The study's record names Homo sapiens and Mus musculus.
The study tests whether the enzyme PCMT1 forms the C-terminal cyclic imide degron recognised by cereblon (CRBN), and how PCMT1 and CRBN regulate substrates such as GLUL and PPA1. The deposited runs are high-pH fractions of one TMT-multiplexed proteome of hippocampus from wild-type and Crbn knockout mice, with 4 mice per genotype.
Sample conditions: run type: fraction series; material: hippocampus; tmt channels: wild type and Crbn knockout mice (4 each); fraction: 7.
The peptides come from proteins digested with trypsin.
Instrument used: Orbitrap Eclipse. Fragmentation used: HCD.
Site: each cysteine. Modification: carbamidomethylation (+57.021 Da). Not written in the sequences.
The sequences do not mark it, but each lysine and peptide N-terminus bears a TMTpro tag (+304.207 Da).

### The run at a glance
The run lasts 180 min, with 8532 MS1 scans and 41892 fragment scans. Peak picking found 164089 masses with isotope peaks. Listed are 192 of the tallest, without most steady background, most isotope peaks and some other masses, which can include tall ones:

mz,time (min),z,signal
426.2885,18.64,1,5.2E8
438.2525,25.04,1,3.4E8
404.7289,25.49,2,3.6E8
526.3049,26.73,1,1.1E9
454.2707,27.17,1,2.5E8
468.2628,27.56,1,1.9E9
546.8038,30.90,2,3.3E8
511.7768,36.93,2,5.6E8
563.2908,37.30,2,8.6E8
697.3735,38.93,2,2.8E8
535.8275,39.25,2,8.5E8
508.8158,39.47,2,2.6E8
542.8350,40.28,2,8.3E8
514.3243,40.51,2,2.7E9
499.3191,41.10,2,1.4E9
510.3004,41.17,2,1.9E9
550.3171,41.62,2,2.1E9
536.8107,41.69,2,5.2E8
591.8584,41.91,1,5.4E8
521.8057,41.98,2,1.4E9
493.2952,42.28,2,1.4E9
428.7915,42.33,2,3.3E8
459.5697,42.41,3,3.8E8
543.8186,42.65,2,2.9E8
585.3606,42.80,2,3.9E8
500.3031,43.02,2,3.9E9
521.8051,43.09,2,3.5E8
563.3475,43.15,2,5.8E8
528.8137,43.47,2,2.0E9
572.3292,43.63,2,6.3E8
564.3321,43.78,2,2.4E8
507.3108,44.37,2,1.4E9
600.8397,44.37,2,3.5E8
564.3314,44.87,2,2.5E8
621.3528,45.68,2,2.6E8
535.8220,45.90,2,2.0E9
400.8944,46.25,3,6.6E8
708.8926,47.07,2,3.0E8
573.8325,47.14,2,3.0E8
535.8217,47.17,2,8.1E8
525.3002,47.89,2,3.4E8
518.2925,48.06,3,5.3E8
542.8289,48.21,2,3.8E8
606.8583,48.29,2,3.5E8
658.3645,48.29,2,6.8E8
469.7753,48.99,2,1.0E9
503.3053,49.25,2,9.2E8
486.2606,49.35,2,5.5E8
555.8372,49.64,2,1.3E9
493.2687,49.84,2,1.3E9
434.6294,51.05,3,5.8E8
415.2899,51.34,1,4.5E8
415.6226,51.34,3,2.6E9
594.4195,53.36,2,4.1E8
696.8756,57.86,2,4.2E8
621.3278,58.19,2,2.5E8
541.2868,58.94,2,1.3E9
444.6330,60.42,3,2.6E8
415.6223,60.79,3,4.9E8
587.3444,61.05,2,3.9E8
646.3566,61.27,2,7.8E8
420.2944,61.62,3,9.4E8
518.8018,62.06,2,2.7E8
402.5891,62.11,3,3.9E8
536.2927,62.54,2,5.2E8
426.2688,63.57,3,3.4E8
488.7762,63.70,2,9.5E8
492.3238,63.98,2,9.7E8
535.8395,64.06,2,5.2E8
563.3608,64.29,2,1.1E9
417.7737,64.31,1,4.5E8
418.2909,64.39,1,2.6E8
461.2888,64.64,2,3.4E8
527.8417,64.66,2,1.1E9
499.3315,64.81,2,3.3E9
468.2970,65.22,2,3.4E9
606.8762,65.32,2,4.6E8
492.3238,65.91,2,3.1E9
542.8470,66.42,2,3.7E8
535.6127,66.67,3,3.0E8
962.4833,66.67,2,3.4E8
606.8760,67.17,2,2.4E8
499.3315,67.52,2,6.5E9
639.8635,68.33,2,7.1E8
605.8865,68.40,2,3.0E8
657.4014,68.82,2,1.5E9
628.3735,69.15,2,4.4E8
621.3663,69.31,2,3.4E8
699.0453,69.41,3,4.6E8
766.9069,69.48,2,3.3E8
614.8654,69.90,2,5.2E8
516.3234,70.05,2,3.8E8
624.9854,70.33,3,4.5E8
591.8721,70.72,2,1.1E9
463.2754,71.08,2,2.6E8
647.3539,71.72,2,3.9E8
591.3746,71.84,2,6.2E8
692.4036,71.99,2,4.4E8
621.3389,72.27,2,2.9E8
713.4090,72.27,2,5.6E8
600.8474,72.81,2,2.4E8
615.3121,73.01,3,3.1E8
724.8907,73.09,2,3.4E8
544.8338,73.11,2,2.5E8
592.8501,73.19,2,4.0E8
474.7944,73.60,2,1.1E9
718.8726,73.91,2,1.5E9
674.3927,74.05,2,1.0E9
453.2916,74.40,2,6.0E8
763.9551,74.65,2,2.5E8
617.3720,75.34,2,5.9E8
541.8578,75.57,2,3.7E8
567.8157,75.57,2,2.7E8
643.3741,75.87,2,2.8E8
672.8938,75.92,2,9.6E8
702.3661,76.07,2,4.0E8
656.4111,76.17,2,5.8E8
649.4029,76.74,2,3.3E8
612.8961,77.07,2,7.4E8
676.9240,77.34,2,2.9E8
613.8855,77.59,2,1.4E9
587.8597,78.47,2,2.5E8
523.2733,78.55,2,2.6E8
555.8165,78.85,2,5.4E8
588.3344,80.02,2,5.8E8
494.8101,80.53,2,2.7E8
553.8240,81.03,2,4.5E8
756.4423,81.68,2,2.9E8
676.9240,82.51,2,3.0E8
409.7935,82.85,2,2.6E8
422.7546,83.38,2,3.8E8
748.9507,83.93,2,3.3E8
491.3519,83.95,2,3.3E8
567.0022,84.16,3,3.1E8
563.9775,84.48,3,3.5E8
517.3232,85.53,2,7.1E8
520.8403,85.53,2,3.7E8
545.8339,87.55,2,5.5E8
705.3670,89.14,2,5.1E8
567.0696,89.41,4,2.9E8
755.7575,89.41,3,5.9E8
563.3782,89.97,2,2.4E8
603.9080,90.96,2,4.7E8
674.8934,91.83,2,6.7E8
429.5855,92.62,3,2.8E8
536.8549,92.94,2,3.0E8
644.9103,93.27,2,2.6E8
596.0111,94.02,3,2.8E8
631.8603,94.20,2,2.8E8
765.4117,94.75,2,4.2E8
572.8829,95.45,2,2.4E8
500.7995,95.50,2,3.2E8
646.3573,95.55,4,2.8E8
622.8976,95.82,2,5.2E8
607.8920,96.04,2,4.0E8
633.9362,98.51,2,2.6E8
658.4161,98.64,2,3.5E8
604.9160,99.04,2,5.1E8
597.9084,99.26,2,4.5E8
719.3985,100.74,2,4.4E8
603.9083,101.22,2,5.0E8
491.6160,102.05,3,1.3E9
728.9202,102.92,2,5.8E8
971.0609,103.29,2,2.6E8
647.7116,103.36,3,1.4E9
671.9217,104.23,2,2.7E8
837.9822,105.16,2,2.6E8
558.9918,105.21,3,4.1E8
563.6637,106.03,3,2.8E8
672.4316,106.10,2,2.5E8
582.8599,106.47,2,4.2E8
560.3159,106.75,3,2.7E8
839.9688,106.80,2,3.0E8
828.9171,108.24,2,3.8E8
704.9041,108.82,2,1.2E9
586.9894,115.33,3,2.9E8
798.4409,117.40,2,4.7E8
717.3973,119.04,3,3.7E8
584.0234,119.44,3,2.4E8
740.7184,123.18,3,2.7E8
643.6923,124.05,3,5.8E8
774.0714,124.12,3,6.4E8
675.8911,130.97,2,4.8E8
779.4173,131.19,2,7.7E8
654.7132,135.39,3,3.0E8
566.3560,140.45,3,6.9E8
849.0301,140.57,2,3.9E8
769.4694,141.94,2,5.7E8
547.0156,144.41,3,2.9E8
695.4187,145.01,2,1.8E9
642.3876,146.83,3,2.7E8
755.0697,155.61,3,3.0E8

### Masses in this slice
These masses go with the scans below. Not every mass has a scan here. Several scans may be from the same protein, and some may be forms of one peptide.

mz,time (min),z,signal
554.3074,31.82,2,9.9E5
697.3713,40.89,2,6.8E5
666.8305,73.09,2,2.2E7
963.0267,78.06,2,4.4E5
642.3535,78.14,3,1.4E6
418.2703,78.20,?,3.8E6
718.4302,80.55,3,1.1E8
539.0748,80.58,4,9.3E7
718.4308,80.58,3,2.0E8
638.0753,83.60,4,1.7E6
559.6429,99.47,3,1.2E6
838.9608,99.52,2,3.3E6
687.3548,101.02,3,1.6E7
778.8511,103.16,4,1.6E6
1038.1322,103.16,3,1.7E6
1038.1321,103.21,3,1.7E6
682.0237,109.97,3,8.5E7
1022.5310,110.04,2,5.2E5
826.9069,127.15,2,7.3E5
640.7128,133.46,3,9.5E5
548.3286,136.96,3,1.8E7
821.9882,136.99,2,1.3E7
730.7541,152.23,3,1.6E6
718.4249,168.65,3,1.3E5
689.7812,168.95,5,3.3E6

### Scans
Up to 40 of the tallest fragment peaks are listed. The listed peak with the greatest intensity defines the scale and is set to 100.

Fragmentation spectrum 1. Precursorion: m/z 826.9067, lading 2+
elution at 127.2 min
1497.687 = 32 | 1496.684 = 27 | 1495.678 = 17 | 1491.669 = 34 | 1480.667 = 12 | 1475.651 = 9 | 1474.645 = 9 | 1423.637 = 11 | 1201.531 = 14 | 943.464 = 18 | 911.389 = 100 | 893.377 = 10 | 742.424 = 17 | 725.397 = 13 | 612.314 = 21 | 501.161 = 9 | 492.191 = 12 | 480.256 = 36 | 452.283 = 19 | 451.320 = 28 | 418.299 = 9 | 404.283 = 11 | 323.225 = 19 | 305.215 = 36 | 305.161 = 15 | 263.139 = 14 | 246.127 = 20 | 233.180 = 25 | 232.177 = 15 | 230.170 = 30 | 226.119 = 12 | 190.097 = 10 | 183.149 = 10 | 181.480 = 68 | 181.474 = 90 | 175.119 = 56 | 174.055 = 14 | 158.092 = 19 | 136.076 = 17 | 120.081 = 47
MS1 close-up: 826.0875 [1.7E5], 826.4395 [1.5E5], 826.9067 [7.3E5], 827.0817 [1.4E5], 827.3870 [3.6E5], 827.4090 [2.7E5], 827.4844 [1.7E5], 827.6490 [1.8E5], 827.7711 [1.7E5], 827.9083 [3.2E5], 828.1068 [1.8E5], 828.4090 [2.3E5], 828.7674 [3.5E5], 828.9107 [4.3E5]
Peak labels: y_7-NH3 = 911.389, y_1 = 175.119, Imm-F = 120.081, y_4 = 480.256, whole tag = 305.215, b_2 = 612.314, y_1-NH3 = 158.092, b_1 = 452.283, b_4 = 943.464, y_2-NH3 = 305.161, y_9 = 1201.531, b_3 = 725.397, internal CIW(diox) = 492.191
ID: FCIW(diox)TESAFR
Match confidence: high, 90%
Alternative assignments: nothing close
Protein: Large ribosomal subunit protein uL4 (Rpl4, Q9D8E6)

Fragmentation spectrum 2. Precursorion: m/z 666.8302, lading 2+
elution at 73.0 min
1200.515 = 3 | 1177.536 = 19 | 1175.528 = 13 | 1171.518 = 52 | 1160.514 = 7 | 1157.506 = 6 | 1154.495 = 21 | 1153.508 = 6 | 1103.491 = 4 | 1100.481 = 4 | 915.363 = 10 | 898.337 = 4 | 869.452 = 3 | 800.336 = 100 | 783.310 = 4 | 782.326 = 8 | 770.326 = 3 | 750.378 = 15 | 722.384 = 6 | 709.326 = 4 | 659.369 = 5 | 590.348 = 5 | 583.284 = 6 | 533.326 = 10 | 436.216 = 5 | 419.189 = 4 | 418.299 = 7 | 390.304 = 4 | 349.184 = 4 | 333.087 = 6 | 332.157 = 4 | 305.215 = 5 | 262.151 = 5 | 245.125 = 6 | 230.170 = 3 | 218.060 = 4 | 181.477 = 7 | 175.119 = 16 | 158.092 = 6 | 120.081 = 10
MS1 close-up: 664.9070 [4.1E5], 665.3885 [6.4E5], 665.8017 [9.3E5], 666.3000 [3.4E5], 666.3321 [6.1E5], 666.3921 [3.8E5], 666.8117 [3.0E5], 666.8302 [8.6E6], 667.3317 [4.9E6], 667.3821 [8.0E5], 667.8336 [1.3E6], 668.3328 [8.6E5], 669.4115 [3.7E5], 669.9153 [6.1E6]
Peak labels: y_7 = 800.336, y_1 = 175.119, b_4 = 750.378, b_2 = 533.326, Imm-F = 120.081, y_8 = 915.363, y_7-H2O = 782.326, b_1 = 418.299, internal DGC = 333.087, y_1-NH3 = 158.092, y_5 = 583.284, y_2-NH3 = 245.125, a_4 = 722.384, b_3 = 590.348, y_4 = 436.216, whole tag = 305.215, y_2 = 262.151, a_1 = 390.304, internal GC = 218.060, y_8-NH3 = 898.337, y_7-NH3 = 783.310, y_3 = 349.184, y_3-NH3 = 332.157, y_4-NH3 = 419.189
ID: LDGCFSSSR
Match confidence: very high, 99%
Alternative assignments: nothing close
Protein: Alpha-N-acetylgalactosaminidase (Naga, Q9QWR8)

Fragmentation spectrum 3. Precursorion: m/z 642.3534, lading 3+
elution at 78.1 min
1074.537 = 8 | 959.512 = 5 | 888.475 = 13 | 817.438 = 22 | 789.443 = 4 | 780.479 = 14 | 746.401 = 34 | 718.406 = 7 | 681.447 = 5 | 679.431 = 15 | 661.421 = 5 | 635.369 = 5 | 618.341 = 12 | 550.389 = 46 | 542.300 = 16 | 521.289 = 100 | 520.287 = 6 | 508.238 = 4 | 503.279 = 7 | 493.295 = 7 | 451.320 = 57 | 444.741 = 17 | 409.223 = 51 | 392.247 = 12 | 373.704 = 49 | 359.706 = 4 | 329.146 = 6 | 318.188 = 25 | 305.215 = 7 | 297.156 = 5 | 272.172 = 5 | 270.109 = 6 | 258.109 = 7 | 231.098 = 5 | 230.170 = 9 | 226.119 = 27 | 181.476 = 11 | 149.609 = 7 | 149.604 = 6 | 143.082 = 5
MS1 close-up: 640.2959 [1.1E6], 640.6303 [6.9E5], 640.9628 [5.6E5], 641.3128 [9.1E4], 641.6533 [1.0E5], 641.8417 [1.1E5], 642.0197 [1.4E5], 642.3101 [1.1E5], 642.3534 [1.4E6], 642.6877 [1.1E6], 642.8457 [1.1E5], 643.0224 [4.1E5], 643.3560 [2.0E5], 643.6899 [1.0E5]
Peak labels: b_2 = 521.289, y_1 = 451.320, y_2 = 550.389, b_4 = 746.401, internal PQ = 226.119, b_5 = 817.438, y_3 = 679.431, y_4 = 780.479, b_6 = 888.475, b_1 = 392.247, b_3 = 618.341, b_8 = 1074.537, b_2-H2O = 503.279, whole tag = 305.215, a_2 = 493.295, a_4 = 718.406, internal AAD = 258.109, internal AAAD = 329.146, internal PQA = 297.156, internal AA = 143.082, y_3-H2O = 661.421, internal TE = 231.098, b_7 = 959.512, a_5 = 789.443
ID: SEPQAAADATEVK
Match confidence: very high, 99%
Alternative assignments: nothing close
Protein: Brain acid soluble protein 1 (Basp1, Q91XV3)

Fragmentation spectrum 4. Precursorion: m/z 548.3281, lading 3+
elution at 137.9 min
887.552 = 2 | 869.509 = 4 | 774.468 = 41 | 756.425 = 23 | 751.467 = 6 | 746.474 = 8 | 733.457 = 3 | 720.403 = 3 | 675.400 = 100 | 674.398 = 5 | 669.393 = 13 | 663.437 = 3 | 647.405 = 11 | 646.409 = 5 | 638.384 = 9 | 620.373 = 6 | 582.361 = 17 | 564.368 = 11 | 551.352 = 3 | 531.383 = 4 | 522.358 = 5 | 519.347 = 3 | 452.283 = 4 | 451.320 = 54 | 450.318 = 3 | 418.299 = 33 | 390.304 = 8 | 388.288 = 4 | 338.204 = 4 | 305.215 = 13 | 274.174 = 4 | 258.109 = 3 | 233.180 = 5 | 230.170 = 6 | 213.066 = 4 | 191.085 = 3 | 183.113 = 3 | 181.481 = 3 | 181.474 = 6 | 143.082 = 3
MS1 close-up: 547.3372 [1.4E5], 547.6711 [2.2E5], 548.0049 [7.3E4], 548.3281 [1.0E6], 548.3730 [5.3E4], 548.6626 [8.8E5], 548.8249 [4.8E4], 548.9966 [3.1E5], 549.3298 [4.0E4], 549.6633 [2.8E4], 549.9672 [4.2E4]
Peak labels: b_3 = 675.400, y_1 = 451.320, b_4 = 774.468, b_1 = 418.299, y_4 = 756.425, y_2 = 582.361, whole tag = 305.215, y_3 = 669.393, a_3 = 647.405, a_4 = 746.474, a_1 = 390.304, y_5 = 869.509, internal EQ = 258.109, a_2 = 519.347, b_5 = 887.552
ID: LEQVLSSMK
Match confidence: very high, 99%
Alternative assignments: nothing close
Protein: Isocitrate dehydrogenase [NAD] subunit, mitochondrial (Idh3b, Q91VA7)

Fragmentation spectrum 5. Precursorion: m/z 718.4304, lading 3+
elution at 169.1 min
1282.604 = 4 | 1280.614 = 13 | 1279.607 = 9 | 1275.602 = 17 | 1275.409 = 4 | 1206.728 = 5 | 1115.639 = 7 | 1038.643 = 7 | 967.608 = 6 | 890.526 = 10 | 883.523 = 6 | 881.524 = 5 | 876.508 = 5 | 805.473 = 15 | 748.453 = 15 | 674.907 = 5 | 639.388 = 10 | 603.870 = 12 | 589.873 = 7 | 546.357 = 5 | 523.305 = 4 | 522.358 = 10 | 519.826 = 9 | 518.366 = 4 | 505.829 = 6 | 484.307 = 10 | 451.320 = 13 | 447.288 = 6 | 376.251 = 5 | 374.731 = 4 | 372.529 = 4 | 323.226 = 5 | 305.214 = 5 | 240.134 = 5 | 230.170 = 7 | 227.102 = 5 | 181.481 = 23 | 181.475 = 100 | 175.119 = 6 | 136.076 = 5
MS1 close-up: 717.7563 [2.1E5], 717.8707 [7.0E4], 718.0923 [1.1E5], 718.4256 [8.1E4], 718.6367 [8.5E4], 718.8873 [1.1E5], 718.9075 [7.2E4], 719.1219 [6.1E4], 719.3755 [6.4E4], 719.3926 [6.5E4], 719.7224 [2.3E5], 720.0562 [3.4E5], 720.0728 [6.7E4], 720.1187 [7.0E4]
Peak labels: y_5 = 805.473, y_4 = 748.453, y_1 = 451.320, b_6++ = 603.870, b_7++ = 639.388, b_3++ = 484.307, y_2 = 522.358, b_4++ = 519.826, y_9 = 1115.639, b_4 = 1038.643, b_3 = 967.608, whole tag = 305.214, internal APA = 240.134, y_6 = 876.508, b_8++ = 674.907, b_6 = 1206.728, y_4++ = 374.731
ID: KTEAPAAAGPEAK
Match confidence: very high, 99%
Alternative assignments: nothing close
Protein: Brain acid soluble protein 1 (Basp1, Q91XV3)

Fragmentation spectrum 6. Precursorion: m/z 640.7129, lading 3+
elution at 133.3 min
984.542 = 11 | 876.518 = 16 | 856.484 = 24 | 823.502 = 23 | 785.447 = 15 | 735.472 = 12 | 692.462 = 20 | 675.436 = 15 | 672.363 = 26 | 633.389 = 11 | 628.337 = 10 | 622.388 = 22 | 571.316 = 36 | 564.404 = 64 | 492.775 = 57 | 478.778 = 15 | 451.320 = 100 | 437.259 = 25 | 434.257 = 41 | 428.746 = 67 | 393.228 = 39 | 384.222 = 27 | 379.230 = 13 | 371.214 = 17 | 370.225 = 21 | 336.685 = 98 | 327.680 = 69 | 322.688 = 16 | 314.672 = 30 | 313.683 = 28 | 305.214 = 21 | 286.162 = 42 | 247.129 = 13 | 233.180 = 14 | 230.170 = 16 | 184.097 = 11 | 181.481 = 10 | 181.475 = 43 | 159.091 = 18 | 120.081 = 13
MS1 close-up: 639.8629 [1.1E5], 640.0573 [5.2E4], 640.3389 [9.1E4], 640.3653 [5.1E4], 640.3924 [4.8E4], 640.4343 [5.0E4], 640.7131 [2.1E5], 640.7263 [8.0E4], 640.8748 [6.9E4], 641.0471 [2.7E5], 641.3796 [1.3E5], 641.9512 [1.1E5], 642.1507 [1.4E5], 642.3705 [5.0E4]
Peak labels: y_1 = 451.320, b_3++ = 336.685, b_3-H2O++ = 327.680, b_5++ = 428.746, y_2 = 564.404, b_6++ = 492.775, b_2++ = 286.162, b_1 = 434.257, b_4++ = 393.228, b_2 = 571.316, b_4-H2O++ = 384.222, b_3 = 672.363, b_5 = 856.484, y_4 = 823.502, whole tag = 305.214, y_3 = 692.462, y_3-NH3 = 675.436, b_4 = 785.447, b_6 = 984.542
ID: EHTLAQLMQLK
Match confidence: very high, 99%
Alternative assignments: nothing close
Protein: Pleckstrin homology domain containing, family A member 5 (Plekha5, E9Q6H8)

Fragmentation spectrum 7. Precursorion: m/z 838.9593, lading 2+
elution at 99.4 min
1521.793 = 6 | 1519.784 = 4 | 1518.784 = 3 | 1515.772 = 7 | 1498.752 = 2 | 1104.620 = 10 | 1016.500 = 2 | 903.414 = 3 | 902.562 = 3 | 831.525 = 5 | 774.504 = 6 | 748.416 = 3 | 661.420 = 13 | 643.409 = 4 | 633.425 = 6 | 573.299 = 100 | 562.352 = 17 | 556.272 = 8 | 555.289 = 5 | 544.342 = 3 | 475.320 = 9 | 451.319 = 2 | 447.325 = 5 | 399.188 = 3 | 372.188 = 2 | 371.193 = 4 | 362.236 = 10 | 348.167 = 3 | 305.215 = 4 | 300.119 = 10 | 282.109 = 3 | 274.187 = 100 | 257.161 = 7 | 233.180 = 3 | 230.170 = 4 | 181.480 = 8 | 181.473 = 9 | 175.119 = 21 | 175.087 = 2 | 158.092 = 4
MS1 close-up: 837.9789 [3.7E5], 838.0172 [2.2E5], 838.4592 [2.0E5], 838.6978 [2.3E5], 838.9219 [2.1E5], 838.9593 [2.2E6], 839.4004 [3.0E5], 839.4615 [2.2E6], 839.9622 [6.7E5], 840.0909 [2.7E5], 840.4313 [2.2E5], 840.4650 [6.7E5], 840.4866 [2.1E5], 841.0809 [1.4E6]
Peak labels: y_2 = 274.187, y_5 = 573.299, y_1 = 175.119, b_3 = 562.352, b_4 = 661.420, b_1 = 362.236, b_9 = 1104.620, internal SDP = 300.119, b_2 = 475.320, y_5-NH3 = 556.272, y_2-NH3 = 257.161, b_5 = 774.504, a_4 = 633.425, y_5-H2O = 555.289, b_6 = 831.525, a_2 = 447.325, whole tag = 305.215, y_1-NH3 = 158.092, b_4-H2O = 643.409, b_7 = 902.562, b_3-H2O = 544.342, internal PSDV = 399.188, y_9 = 903.414, internal SDP-H2O = 282.109, y_10 = 1016.500, y_3-NH3 = 372.188
ID: GLSVLGASDPSDVR
Match confidence: very high, 99%
Alternative assignments: nothing close
Protein: Pleckstrin homology domain containing, family A member 5 (Plekha5, E9Q6H8)

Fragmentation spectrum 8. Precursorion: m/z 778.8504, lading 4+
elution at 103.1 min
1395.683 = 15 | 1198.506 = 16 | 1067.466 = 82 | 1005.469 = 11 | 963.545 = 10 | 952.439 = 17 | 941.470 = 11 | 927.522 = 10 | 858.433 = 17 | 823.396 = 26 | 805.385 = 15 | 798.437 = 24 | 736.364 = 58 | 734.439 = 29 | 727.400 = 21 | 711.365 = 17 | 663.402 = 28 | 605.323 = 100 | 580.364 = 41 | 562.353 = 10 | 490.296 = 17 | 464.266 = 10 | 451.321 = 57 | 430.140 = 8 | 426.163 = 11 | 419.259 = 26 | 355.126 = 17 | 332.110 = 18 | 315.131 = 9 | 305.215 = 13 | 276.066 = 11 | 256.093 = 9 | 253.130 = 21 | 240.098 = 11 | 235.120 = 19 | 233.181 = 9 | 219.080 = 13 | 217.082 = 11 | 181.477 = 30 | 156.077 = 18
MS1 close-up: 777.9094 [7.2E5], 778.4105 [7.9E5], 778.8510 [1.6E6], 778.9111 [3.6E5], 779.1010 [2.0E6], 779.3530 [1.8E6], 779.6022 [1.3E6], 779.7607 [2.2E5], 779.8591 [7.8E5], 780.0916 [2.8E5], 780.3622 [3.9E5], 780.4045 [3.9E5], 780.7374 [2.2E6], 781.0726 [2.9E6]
Peak labels: b_3 = 605.323, b_7 = 1067.466, b_4 = 736.364, y_1 = 451.321, y_2 = 580.364, y_4-CH4SO = 734.439, y_3-CH4SO = 663.402, b_1 = 419.259, b_5 = 823.396, y_4 = 798.437, y_3 = 727.400, internal SED = 332.110, b_2 = 490.296, b_6 = 952.439, b_8 = 1198.506, b_5-H2O = 805.385, whole tag = 305.215, internal MS = 219.080, internal SE = 217.082, internal DC = 276.066, y_2-H2O = 562.353, y_6-CH4SO = 963.545, internal QDA = 315.131
ID: NADMSEDMQQDAVDCATQAM(ox)EK
Match confidence: very high, 99%
Alternative assignments: nothing close
Protein: Dynein light chain 2, cytoplasmic (Dynll2, Q9D0M5)

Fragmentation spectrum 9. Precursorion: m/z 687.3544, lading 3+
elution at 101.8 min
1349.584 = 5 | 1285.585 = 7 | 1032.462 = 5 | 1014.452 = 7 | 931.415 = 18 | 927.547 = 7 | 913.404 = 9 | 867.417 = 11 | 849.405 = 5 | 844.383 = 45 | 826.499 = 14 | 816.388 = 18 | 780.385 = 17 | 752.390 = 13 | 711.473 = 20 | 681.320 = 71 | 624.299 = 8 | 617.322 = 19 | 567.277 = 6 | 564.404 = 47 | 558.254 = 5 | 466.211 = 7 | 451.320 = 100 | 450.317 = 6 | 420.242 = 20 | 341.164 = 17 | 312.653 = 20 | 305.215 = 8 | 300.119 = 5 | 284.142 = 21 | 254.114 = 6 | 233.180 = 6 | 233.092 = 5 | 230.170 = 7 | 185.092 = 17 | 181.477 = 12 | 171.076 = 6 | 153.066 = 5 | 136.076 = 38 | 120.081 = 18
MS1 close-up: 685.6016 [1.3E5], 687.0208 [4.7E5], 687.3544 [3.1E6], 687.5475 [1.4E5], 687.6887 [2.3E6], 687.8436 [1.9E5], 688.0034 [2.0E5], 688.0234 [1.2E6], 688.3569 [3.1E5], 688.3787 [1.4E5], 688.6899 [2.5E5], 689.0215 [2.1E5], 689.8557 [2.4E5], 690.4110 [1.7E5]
Peak labels: y_1 = 451.320, b_4 = 681.320, y_2 = 564.404, b_5 = 844.383, Imm-Y = 136.076, b_1 = 420.242, y_3 = 711.473, b_4-CH4SO = 617.322, a_5 = 816.388, Imm-F = 120.081, b_6 = 931.415, b_5-CH4SO = 780.385, y_4 = 826.499, b_6-CH4SO = 867.417, b_6-H2O = 913.404, whole tag = 305.215, b_3 = 624.299, b_7-H2O = 1014.452, b_10-CH4SO = 1285.585, y_5 = 927.547, b_2 = 567.277, b_7 = 1032.462, b_10 = 1349.584
ID: DM(ox)GGYSTTTDFIK
Match confidence: very high, 99%
Alternative assignments: nothing close
Protein: Isocitrate dehydrogenase [NAD] subunit, mitochondrial (Idh3b, Q91VA7)

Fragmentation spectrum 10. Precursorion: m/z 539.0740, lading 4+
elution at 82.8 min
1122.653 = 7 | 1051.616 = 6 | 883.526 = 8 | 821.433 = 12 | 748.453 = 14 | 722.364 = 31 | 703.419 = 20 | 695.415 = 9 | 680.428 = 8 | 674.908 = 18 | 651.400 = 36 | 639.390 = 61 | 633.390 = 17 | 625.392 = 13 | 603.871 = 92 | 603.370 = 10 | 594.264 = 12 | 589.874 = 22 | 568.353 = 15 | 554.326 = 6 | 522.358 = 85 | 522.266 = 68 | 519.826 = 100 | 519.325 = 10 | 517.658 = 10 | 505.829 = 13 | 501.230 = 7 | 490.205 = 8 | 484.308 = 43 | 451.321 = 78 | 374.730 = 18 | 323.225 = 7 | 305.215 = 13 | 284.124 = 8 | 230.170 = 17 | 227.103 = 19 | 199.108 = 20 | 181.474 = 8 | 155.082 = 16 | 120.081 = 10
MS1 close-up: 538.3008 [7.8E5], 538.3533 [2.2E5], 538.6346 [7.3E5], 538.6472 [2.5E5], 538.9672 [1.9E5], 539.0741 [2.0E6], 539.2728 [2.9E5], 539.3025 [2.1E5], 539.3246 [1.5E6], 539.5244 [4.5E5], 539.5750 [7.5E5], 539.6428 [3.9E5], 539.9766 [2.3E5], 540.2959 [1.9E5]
Same neutral mass as scan 5, in a different charge state, but 86 min earlier. Shared peaks include scan 5's b_4++, b_6++, b_7++, b_8++, y_1, y_2, y_4 and y_4++.
Peak labels: b_4++ = 519.826, b_6++ = 603.871, y_2 = 522.358, y_1 = 451.321, b_7++ = 639.390, b_3++ = 484.308, y_3 = 651.400, b_9++ = 703.419, internal PE-CO = 199.108, internal PE = 227.103, y_4++ = 374.730, b_8++ = 674.908, y_3-H2O = 633.390, internal GP = 155.082, b_5++ = 568.353, y_4 = 748.453, whole tag = 305.215, internal GPE = 284.124
ID: KTEAPAAAGPEAK
Match confidence: very high, 99%
Alternative assignments: nothing close
Protein: Brain acid soluble protein 1 (Basp1, Q91XV3)

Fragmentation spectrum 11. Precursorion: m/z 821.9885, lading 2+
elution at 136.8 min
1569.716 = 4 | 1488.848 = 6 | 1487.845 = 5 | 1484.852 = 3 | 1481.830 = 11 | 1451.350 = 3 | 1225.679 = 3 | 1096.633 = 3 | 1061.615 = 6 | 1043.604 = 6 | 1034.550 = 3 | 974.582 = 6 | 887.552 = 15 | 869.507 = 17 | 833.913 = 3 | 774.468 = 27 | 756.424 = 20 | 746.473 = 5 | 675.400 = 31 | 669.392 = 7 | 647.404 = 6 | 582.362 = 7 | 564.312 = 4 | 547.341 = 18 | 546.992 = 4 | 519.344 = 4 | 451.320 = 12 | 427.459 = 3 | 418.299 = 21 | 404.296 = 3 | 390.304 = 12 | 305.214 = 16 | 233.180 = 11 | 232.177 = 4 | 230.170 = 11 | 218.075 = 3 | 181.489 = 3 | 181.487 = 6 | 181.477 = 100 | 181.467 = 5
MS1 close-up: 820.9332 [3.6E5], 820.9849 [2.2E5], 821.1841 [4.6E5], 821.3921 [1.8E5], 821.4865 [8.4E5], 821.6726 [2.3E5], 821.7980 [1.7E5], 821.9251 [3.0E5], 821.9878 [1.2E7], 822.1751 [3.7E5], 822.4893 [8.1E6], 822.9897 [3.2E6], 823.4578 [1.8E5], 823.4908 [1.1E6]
Same neutral mass as scan 4, at another charge. Shared peaks include that scan's b_3, b_4, b_5, y_1, y_2, y_3, y_4 and y_5.
Peak labels: b_3 = 675.400, b_4 = 774.468, b_1 = 418.299, y_4 = 756.424, b_2 = 547.341, y_5 = 869.507, whole tag = 305.214, b_5 = 887.552, a_1 = 390.304, y_1 = 451.320, y_2 = 582.362, y_3 = 669.392, b_7-H2O = 1043.604, b_7 = 1061.615, b_6 = 974.582, a_3 = 647.404, a_4 = 746.473, a_2 = 519.344, y_7 = 1096.633, y_8 = 1225.679
ID: LEQVLSSMK
Match confidence: very high, 99%
Alternative assignments: nothing close
Protein: Isocitrate dehydrogenase [NAD] subunit, mitochondrial (Idh3b, Q91VA7)

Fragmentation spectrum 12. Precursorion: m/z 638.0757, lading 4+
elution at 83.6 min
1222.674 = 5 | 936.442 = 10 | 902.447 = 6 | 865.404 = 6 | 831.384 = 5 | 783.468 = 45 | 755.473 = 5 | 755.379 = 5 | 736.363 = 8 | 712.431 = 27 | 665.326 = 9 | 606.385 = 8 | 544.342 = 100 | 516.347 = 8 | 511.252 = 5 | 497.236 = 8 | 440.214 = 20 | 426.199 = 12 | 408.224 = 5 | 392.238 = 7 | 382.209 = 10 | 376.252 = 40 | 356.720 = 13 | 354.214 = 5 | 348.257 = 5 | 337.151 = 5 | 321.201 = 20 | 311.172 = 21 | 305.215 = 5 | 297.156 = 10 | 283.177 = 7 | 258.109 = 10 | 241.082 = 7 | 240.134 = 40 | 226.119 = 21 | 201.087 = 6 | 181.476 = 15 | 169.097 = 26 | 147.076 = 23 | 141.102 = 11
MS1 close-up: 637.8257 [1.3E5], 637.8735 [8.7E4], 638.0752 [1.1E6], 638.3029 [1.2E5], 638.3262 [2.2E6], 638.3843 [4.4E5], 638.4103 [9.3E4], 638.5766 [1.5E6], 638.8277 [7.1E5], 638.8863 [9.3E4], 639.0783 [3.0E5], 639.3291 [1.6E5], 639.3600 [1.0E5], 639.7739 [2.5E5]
Peak labels: b_3 = 544.342, b_6 = 783.468, b_1 = 376.252, internal APA = 240.134, b_5 = 712.431, internal PA = 169.097, y_1 = 147.076, internal APAA = 311.172, internal PQ = 226.119, internal PAAAE = 440.214, internal AEPQ = 426.199, internal PA-CO = 141.102, internal PQA = 297.156, y_2-H2O = 258.109, internal PAAAA = 382.209, internal PQAEA = 497.236, a_3 = 516.347, internal AE = 201.087, a_1 = 348.257, a_6 = 755.473, whole tag = 305.215, internal PAPAA = 408.224, b_11 = 1222.674, y_9 = 831.384
ID: APAPAAPAAAEPQAEAPAAAASSEQ
Match confidence: high, 90%
Alternative assignments: nothing close
Protein: Brain acid soluble protein 1 (Basp1, Q91XV3)

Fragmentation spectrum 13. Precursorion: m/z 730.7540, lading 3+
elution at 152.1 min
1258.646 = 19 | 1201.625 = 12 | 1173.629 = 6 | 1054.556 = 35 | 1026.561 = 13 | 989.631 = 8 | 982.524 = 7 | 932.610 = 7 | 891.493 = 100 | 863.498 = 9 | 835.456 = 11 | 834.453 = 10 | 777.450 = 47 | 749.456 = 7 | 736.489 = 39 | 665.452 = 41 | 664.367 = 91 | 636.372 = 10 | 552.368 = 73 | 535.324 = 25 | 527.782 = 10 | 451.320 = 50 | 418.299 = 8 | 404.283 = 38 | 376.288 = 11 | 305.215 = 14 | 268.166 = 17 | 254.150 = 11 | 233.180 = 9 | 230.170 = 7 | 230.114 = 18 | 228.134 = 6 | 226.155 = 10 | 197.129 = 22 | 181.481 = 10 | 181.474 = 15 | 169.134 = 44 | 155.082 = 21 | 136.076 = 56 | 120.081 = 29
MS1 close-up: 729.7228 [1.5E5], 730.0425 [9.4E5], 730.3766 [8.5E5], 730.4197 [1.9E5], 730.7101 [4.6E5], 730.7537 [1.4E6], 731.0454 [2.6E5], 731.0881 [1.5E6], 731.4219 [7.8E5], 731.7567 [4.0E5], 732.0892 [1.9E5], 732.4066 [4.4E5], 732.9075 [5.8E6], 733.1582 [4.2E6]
Peak labels: b_5 = 891.493, b_3 = 664.367, y_2 = 552.368, Imm-Y = 136.076, y_1 = 451.320, b_4 = 777.450, internal PV-CO = 169.134, y_3 = 665.452, y_4 = 736.489, b_1 = 404.283, b_6 = 1054.556, Imm-F = 120.081, b_2 = 535.324, internal PV = 197.129, internal GP = 155.082, b_8 = 1258.646, internal PVA = 268.166, whole tag = 305.215, a_6 = 1026.561, b_7 = 1201.625, a_1 = 376.288, internal GPV = 254.150, a_3 = 636.372, a_5 = 863.498, y_7 = 989.631, y_6 = 932.610, a_4 = 749.456, internal IN = 228.134, a_7 = 1173.629
ID: VMEINYFGPVALTK
Match confidence: very high, 99%
Alternative assignments: nothing close
Protein: Dehydrogenase/reductase SDR family member 7B (Dhrs7b, Q99J47)

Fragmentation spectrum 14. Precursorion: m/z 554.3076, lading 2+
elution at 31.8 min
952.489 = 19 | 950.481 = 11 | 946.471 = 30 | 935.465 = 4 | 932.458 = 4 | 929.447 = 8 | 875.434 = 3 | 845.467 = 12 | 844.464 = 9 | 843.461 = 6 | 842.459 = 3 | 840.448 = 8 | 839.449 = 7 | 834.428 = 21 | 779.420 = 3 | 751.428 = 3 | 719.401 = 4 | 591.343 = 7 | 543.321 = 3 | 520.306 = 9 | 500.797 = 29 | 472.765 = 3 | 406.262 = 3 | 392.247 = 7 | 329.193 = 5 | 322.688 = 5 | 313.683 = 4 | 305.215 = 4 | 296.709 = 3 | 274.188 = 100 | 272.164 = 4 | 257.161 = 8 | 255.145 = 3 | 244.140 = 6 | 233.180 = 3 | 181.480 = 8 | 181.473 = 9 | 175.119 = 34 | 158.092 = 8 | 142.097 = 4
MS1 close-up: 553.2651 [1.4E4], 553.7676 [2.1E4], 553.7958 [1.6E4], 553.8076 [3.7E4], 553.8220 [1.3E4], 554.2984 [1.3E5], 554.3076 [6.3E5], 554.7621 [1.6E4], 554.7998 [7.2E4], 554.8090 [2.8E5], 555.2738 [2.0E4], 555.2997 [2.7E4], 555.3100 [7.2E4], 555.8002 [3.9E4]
Peak labels: y_2 = 274.188, y_1 = 175.119, b_5 = 834.428, b_2 = 520.306, y_1-NH3 = 158.092, y_2-NH3 = 257.161, b_1 = 392.247, b_3 = 591.343, b_4 = 719.401, whole tag = 305.215
ID: SQAQDVR
Match confidence: very high, 99%
Alternative assignments: nothing close
Protein: Isocitrate dehydrogenase [NAD] subunit, mitochondrial (Idh3b, Q91VA7)

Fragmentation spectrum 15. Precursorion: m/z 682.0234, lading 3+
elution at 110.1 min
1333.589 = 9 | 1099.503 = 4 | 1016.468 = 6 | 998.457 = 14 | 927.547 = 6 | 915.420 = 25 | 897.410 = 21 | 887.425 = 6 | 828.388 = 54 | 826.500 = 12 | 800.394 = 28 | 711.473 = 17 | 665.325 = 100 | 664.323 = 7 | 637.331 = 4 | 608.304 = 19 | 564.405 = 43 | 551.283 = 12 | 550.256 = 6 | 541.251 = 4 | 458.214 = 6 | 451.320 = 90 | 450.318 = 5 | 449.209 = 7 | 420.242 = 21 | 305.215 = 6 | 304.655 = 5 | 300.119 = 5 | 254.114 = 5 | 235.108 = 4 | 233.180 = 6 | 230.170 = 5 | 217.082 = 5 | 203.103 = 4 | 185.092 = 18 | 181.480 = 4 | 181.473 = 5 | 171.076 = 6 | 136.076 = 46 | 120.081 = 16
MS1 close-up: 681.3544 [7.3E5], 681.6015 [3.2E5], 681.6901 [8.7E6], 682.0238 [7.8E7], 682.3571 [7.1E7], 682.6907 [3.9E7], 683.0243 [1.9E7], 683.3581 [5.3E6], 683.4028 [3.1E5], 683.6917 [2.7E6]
Relative to scan 9, this peptide measures about 15.99 Da lighter. Recurring here: scan 9's b_1, y_1, y_2, y_3, y_4 and y_5. Moved by the same mass: that scan's b_2 to 551.283, b_3 to 608.304, b_4 to 665.325, b_5 to 828.388, b_6 to 915.420.
Peak labels: b_4 = 665.325, y_1 = 451.320, b_5 = 828.388, Imm-Y = 136.076, y_2 = 564.405, a_5 = 800.394, b_6 = 915.420, b_6-H2O = 897.410, b_1 = 420.242, b_3 = 608.304, internal TT-H2O = 185.092, y_3 = 711.473, Imm-F = 120.081, b_7-H2O = 998.457, y_4 = 826.500, b_2 = 551.283, b_10 = 1333.589, b_7 = 1016.468, y_5 = 927.547, a_6 = 887.425, whole tag = 305.215, internal TD = 217.082, a_4 = 637.331, internal TT = 203.103, b_8-H2O = 1099.503
ID: DMGGYSTTTDFIK
Match confidence: very high, 99%
Alternative assignments: nothing close
Protein: Isocitrate dehydrogenase [NAD] subunit, mitochondrial (Idh3b, Q91VA7)

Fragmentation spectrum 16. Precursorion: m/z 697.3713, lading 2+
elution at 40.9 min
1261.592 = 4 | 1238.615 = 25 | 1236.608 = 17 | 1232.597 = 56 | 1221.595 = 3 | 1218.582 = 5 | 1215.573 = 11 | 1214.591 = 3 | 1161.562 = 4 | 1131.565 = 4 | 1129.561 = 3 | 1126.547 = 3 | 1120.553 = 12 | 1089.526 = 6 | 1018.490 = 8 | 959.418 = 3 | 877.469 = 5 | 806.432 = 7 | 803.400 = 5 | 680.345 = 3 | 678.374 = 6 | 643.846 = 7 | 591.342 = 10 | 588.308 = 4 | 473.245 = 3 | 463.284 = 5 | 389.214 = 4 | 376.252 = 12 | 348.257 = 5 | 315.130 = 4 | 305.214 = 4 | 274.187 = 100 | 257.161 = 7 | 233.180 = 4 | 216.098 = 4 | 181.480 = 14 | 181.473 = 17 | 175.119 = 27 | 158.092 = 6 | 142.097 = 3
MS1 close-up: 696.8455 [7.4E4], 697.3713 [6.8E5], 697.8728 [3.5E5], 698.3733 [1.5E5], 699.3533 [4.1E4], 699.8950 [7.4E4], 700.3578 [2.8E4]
Relative to scan 14, this peptide measures about 286.13 Da heavier. Shared peaks include scan 14's y_1 and y_2. Moved by the same mass: scan 14's b_1 to 678.374 (b_4 here), b_2 to 806.432 (b_5 here), b_3 to 877.469 (b_6 here), b_5 to 1120.553 (b_8 here).
Peak labels: y_2 = 274.187, y_1 = 175.119, b_1 = 376.252, b_8 = 1120.553, b_3 = 591.342, y_9 = 1018.490, b_5 = 806.432, y_2-NH3 = 257.161, b_4 = 678.374, y_1-NH3 = 158.092, b_6 = 877.469, a_1 = 348.257, b_2 = 463.284, y_7 = 803.400, y_3 = 389.214, internal SQ = 216.098, whole tag = 305.214, y_5 = 588.308, internal AQD = 315.130
ID: ASQSQAQDVR
Match confidence: very high, 99%
Alternative assignments: nothing close
Protein: Isocitrate dehydrogenase [NAD] subunit, mitochondrial (Idh3b, Q91VA7)

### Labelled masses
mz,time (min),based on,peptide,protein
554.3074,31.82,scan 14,SQAQDVR,Idh3b
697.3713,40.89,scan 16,ASQSQAQDVR,Idh3b
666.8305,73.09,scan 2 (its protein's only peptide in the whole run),LDGCFSSSR,Naga (rests on one peptide)
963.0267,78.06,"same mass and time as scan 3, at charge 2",SEPQAAADATEVK,Basp1
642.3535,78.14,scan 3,SEPQAAADATEVK,Basp1
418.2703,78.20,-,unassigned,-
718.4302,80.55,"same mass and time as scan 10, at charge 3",KTEAPAAAGPEAK,Basp1
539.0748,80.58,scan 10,KTEAPAAAGPEAK,Basp1
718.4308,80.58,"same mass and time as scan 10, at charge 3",KTEAPAAAGPEAK,Basp1
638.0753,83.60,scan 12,APAPAAPAAAEPQAEAPAAAASSEQ,Basp1
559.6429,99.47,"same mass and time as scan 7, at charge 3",GLSVLGASDPSDVR,Plekha5
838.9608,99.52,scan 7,GLSVLGASDPSDVR,Plekha5
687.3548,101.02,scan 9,DM(ox)GGYSTTTDFIK,Idh3b
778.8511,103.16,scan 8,NADMSEDMQQDAVDCATQAM(ox)EK,Dynll2
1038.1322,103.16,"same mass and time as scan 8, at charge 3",NADMSEDMQQDAVDCATQAM(ox)EK,Dynll2
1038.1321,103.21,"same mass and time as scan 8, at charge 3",NADMSEDMQQDAVDCATQAM(ox)EK,Dynll2
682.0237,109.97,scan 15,DMGGYSTTTDFIK,Idh3b
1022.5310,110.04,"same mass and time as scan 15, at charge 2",DMGGYSTTTDFIK,Idh3b
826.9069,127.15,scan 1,FCIW(diox)TESAFR,Rpl4
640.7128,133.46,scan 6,EHTLAQLMQLK,Plekha5
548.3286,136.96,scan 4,LEQVLSSMK,Idh3b
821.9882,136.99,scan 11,LEQVLSSMK,Idh3b
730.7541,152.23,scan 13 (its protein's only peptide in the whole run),VMEINYFGPVALTK,Dhrs7b (rests on one peptide)
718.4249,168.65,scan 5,KTEAPAAAGPEAK,Basp1
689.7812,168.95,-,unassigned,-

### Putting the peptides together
- Scans 3, 5, 10 and 12: 3 peptides of Brain acid soluble protein 1 (Basp1, Q91XV3). These scans cover residues 40-52, 147-159 and 196-220 of its 226 residues.
- Scans 4, 9, 11, 14, 15 and 16: 4 peptides of Isocitrate dehydrogenase [NAD] subunit, mitochondrial (Idh3b, Q91VA7). These scans cover residues 34-43, 96-104 and 361-373 of its 384 residues.
- Scans 6 and 7: 2 peptides of Pleckstrin homology domain containing, family A member 5 (Plekha5, E9Q6H8). These scans cover residues 644-654 and 1088-1101 of its 1269 residues.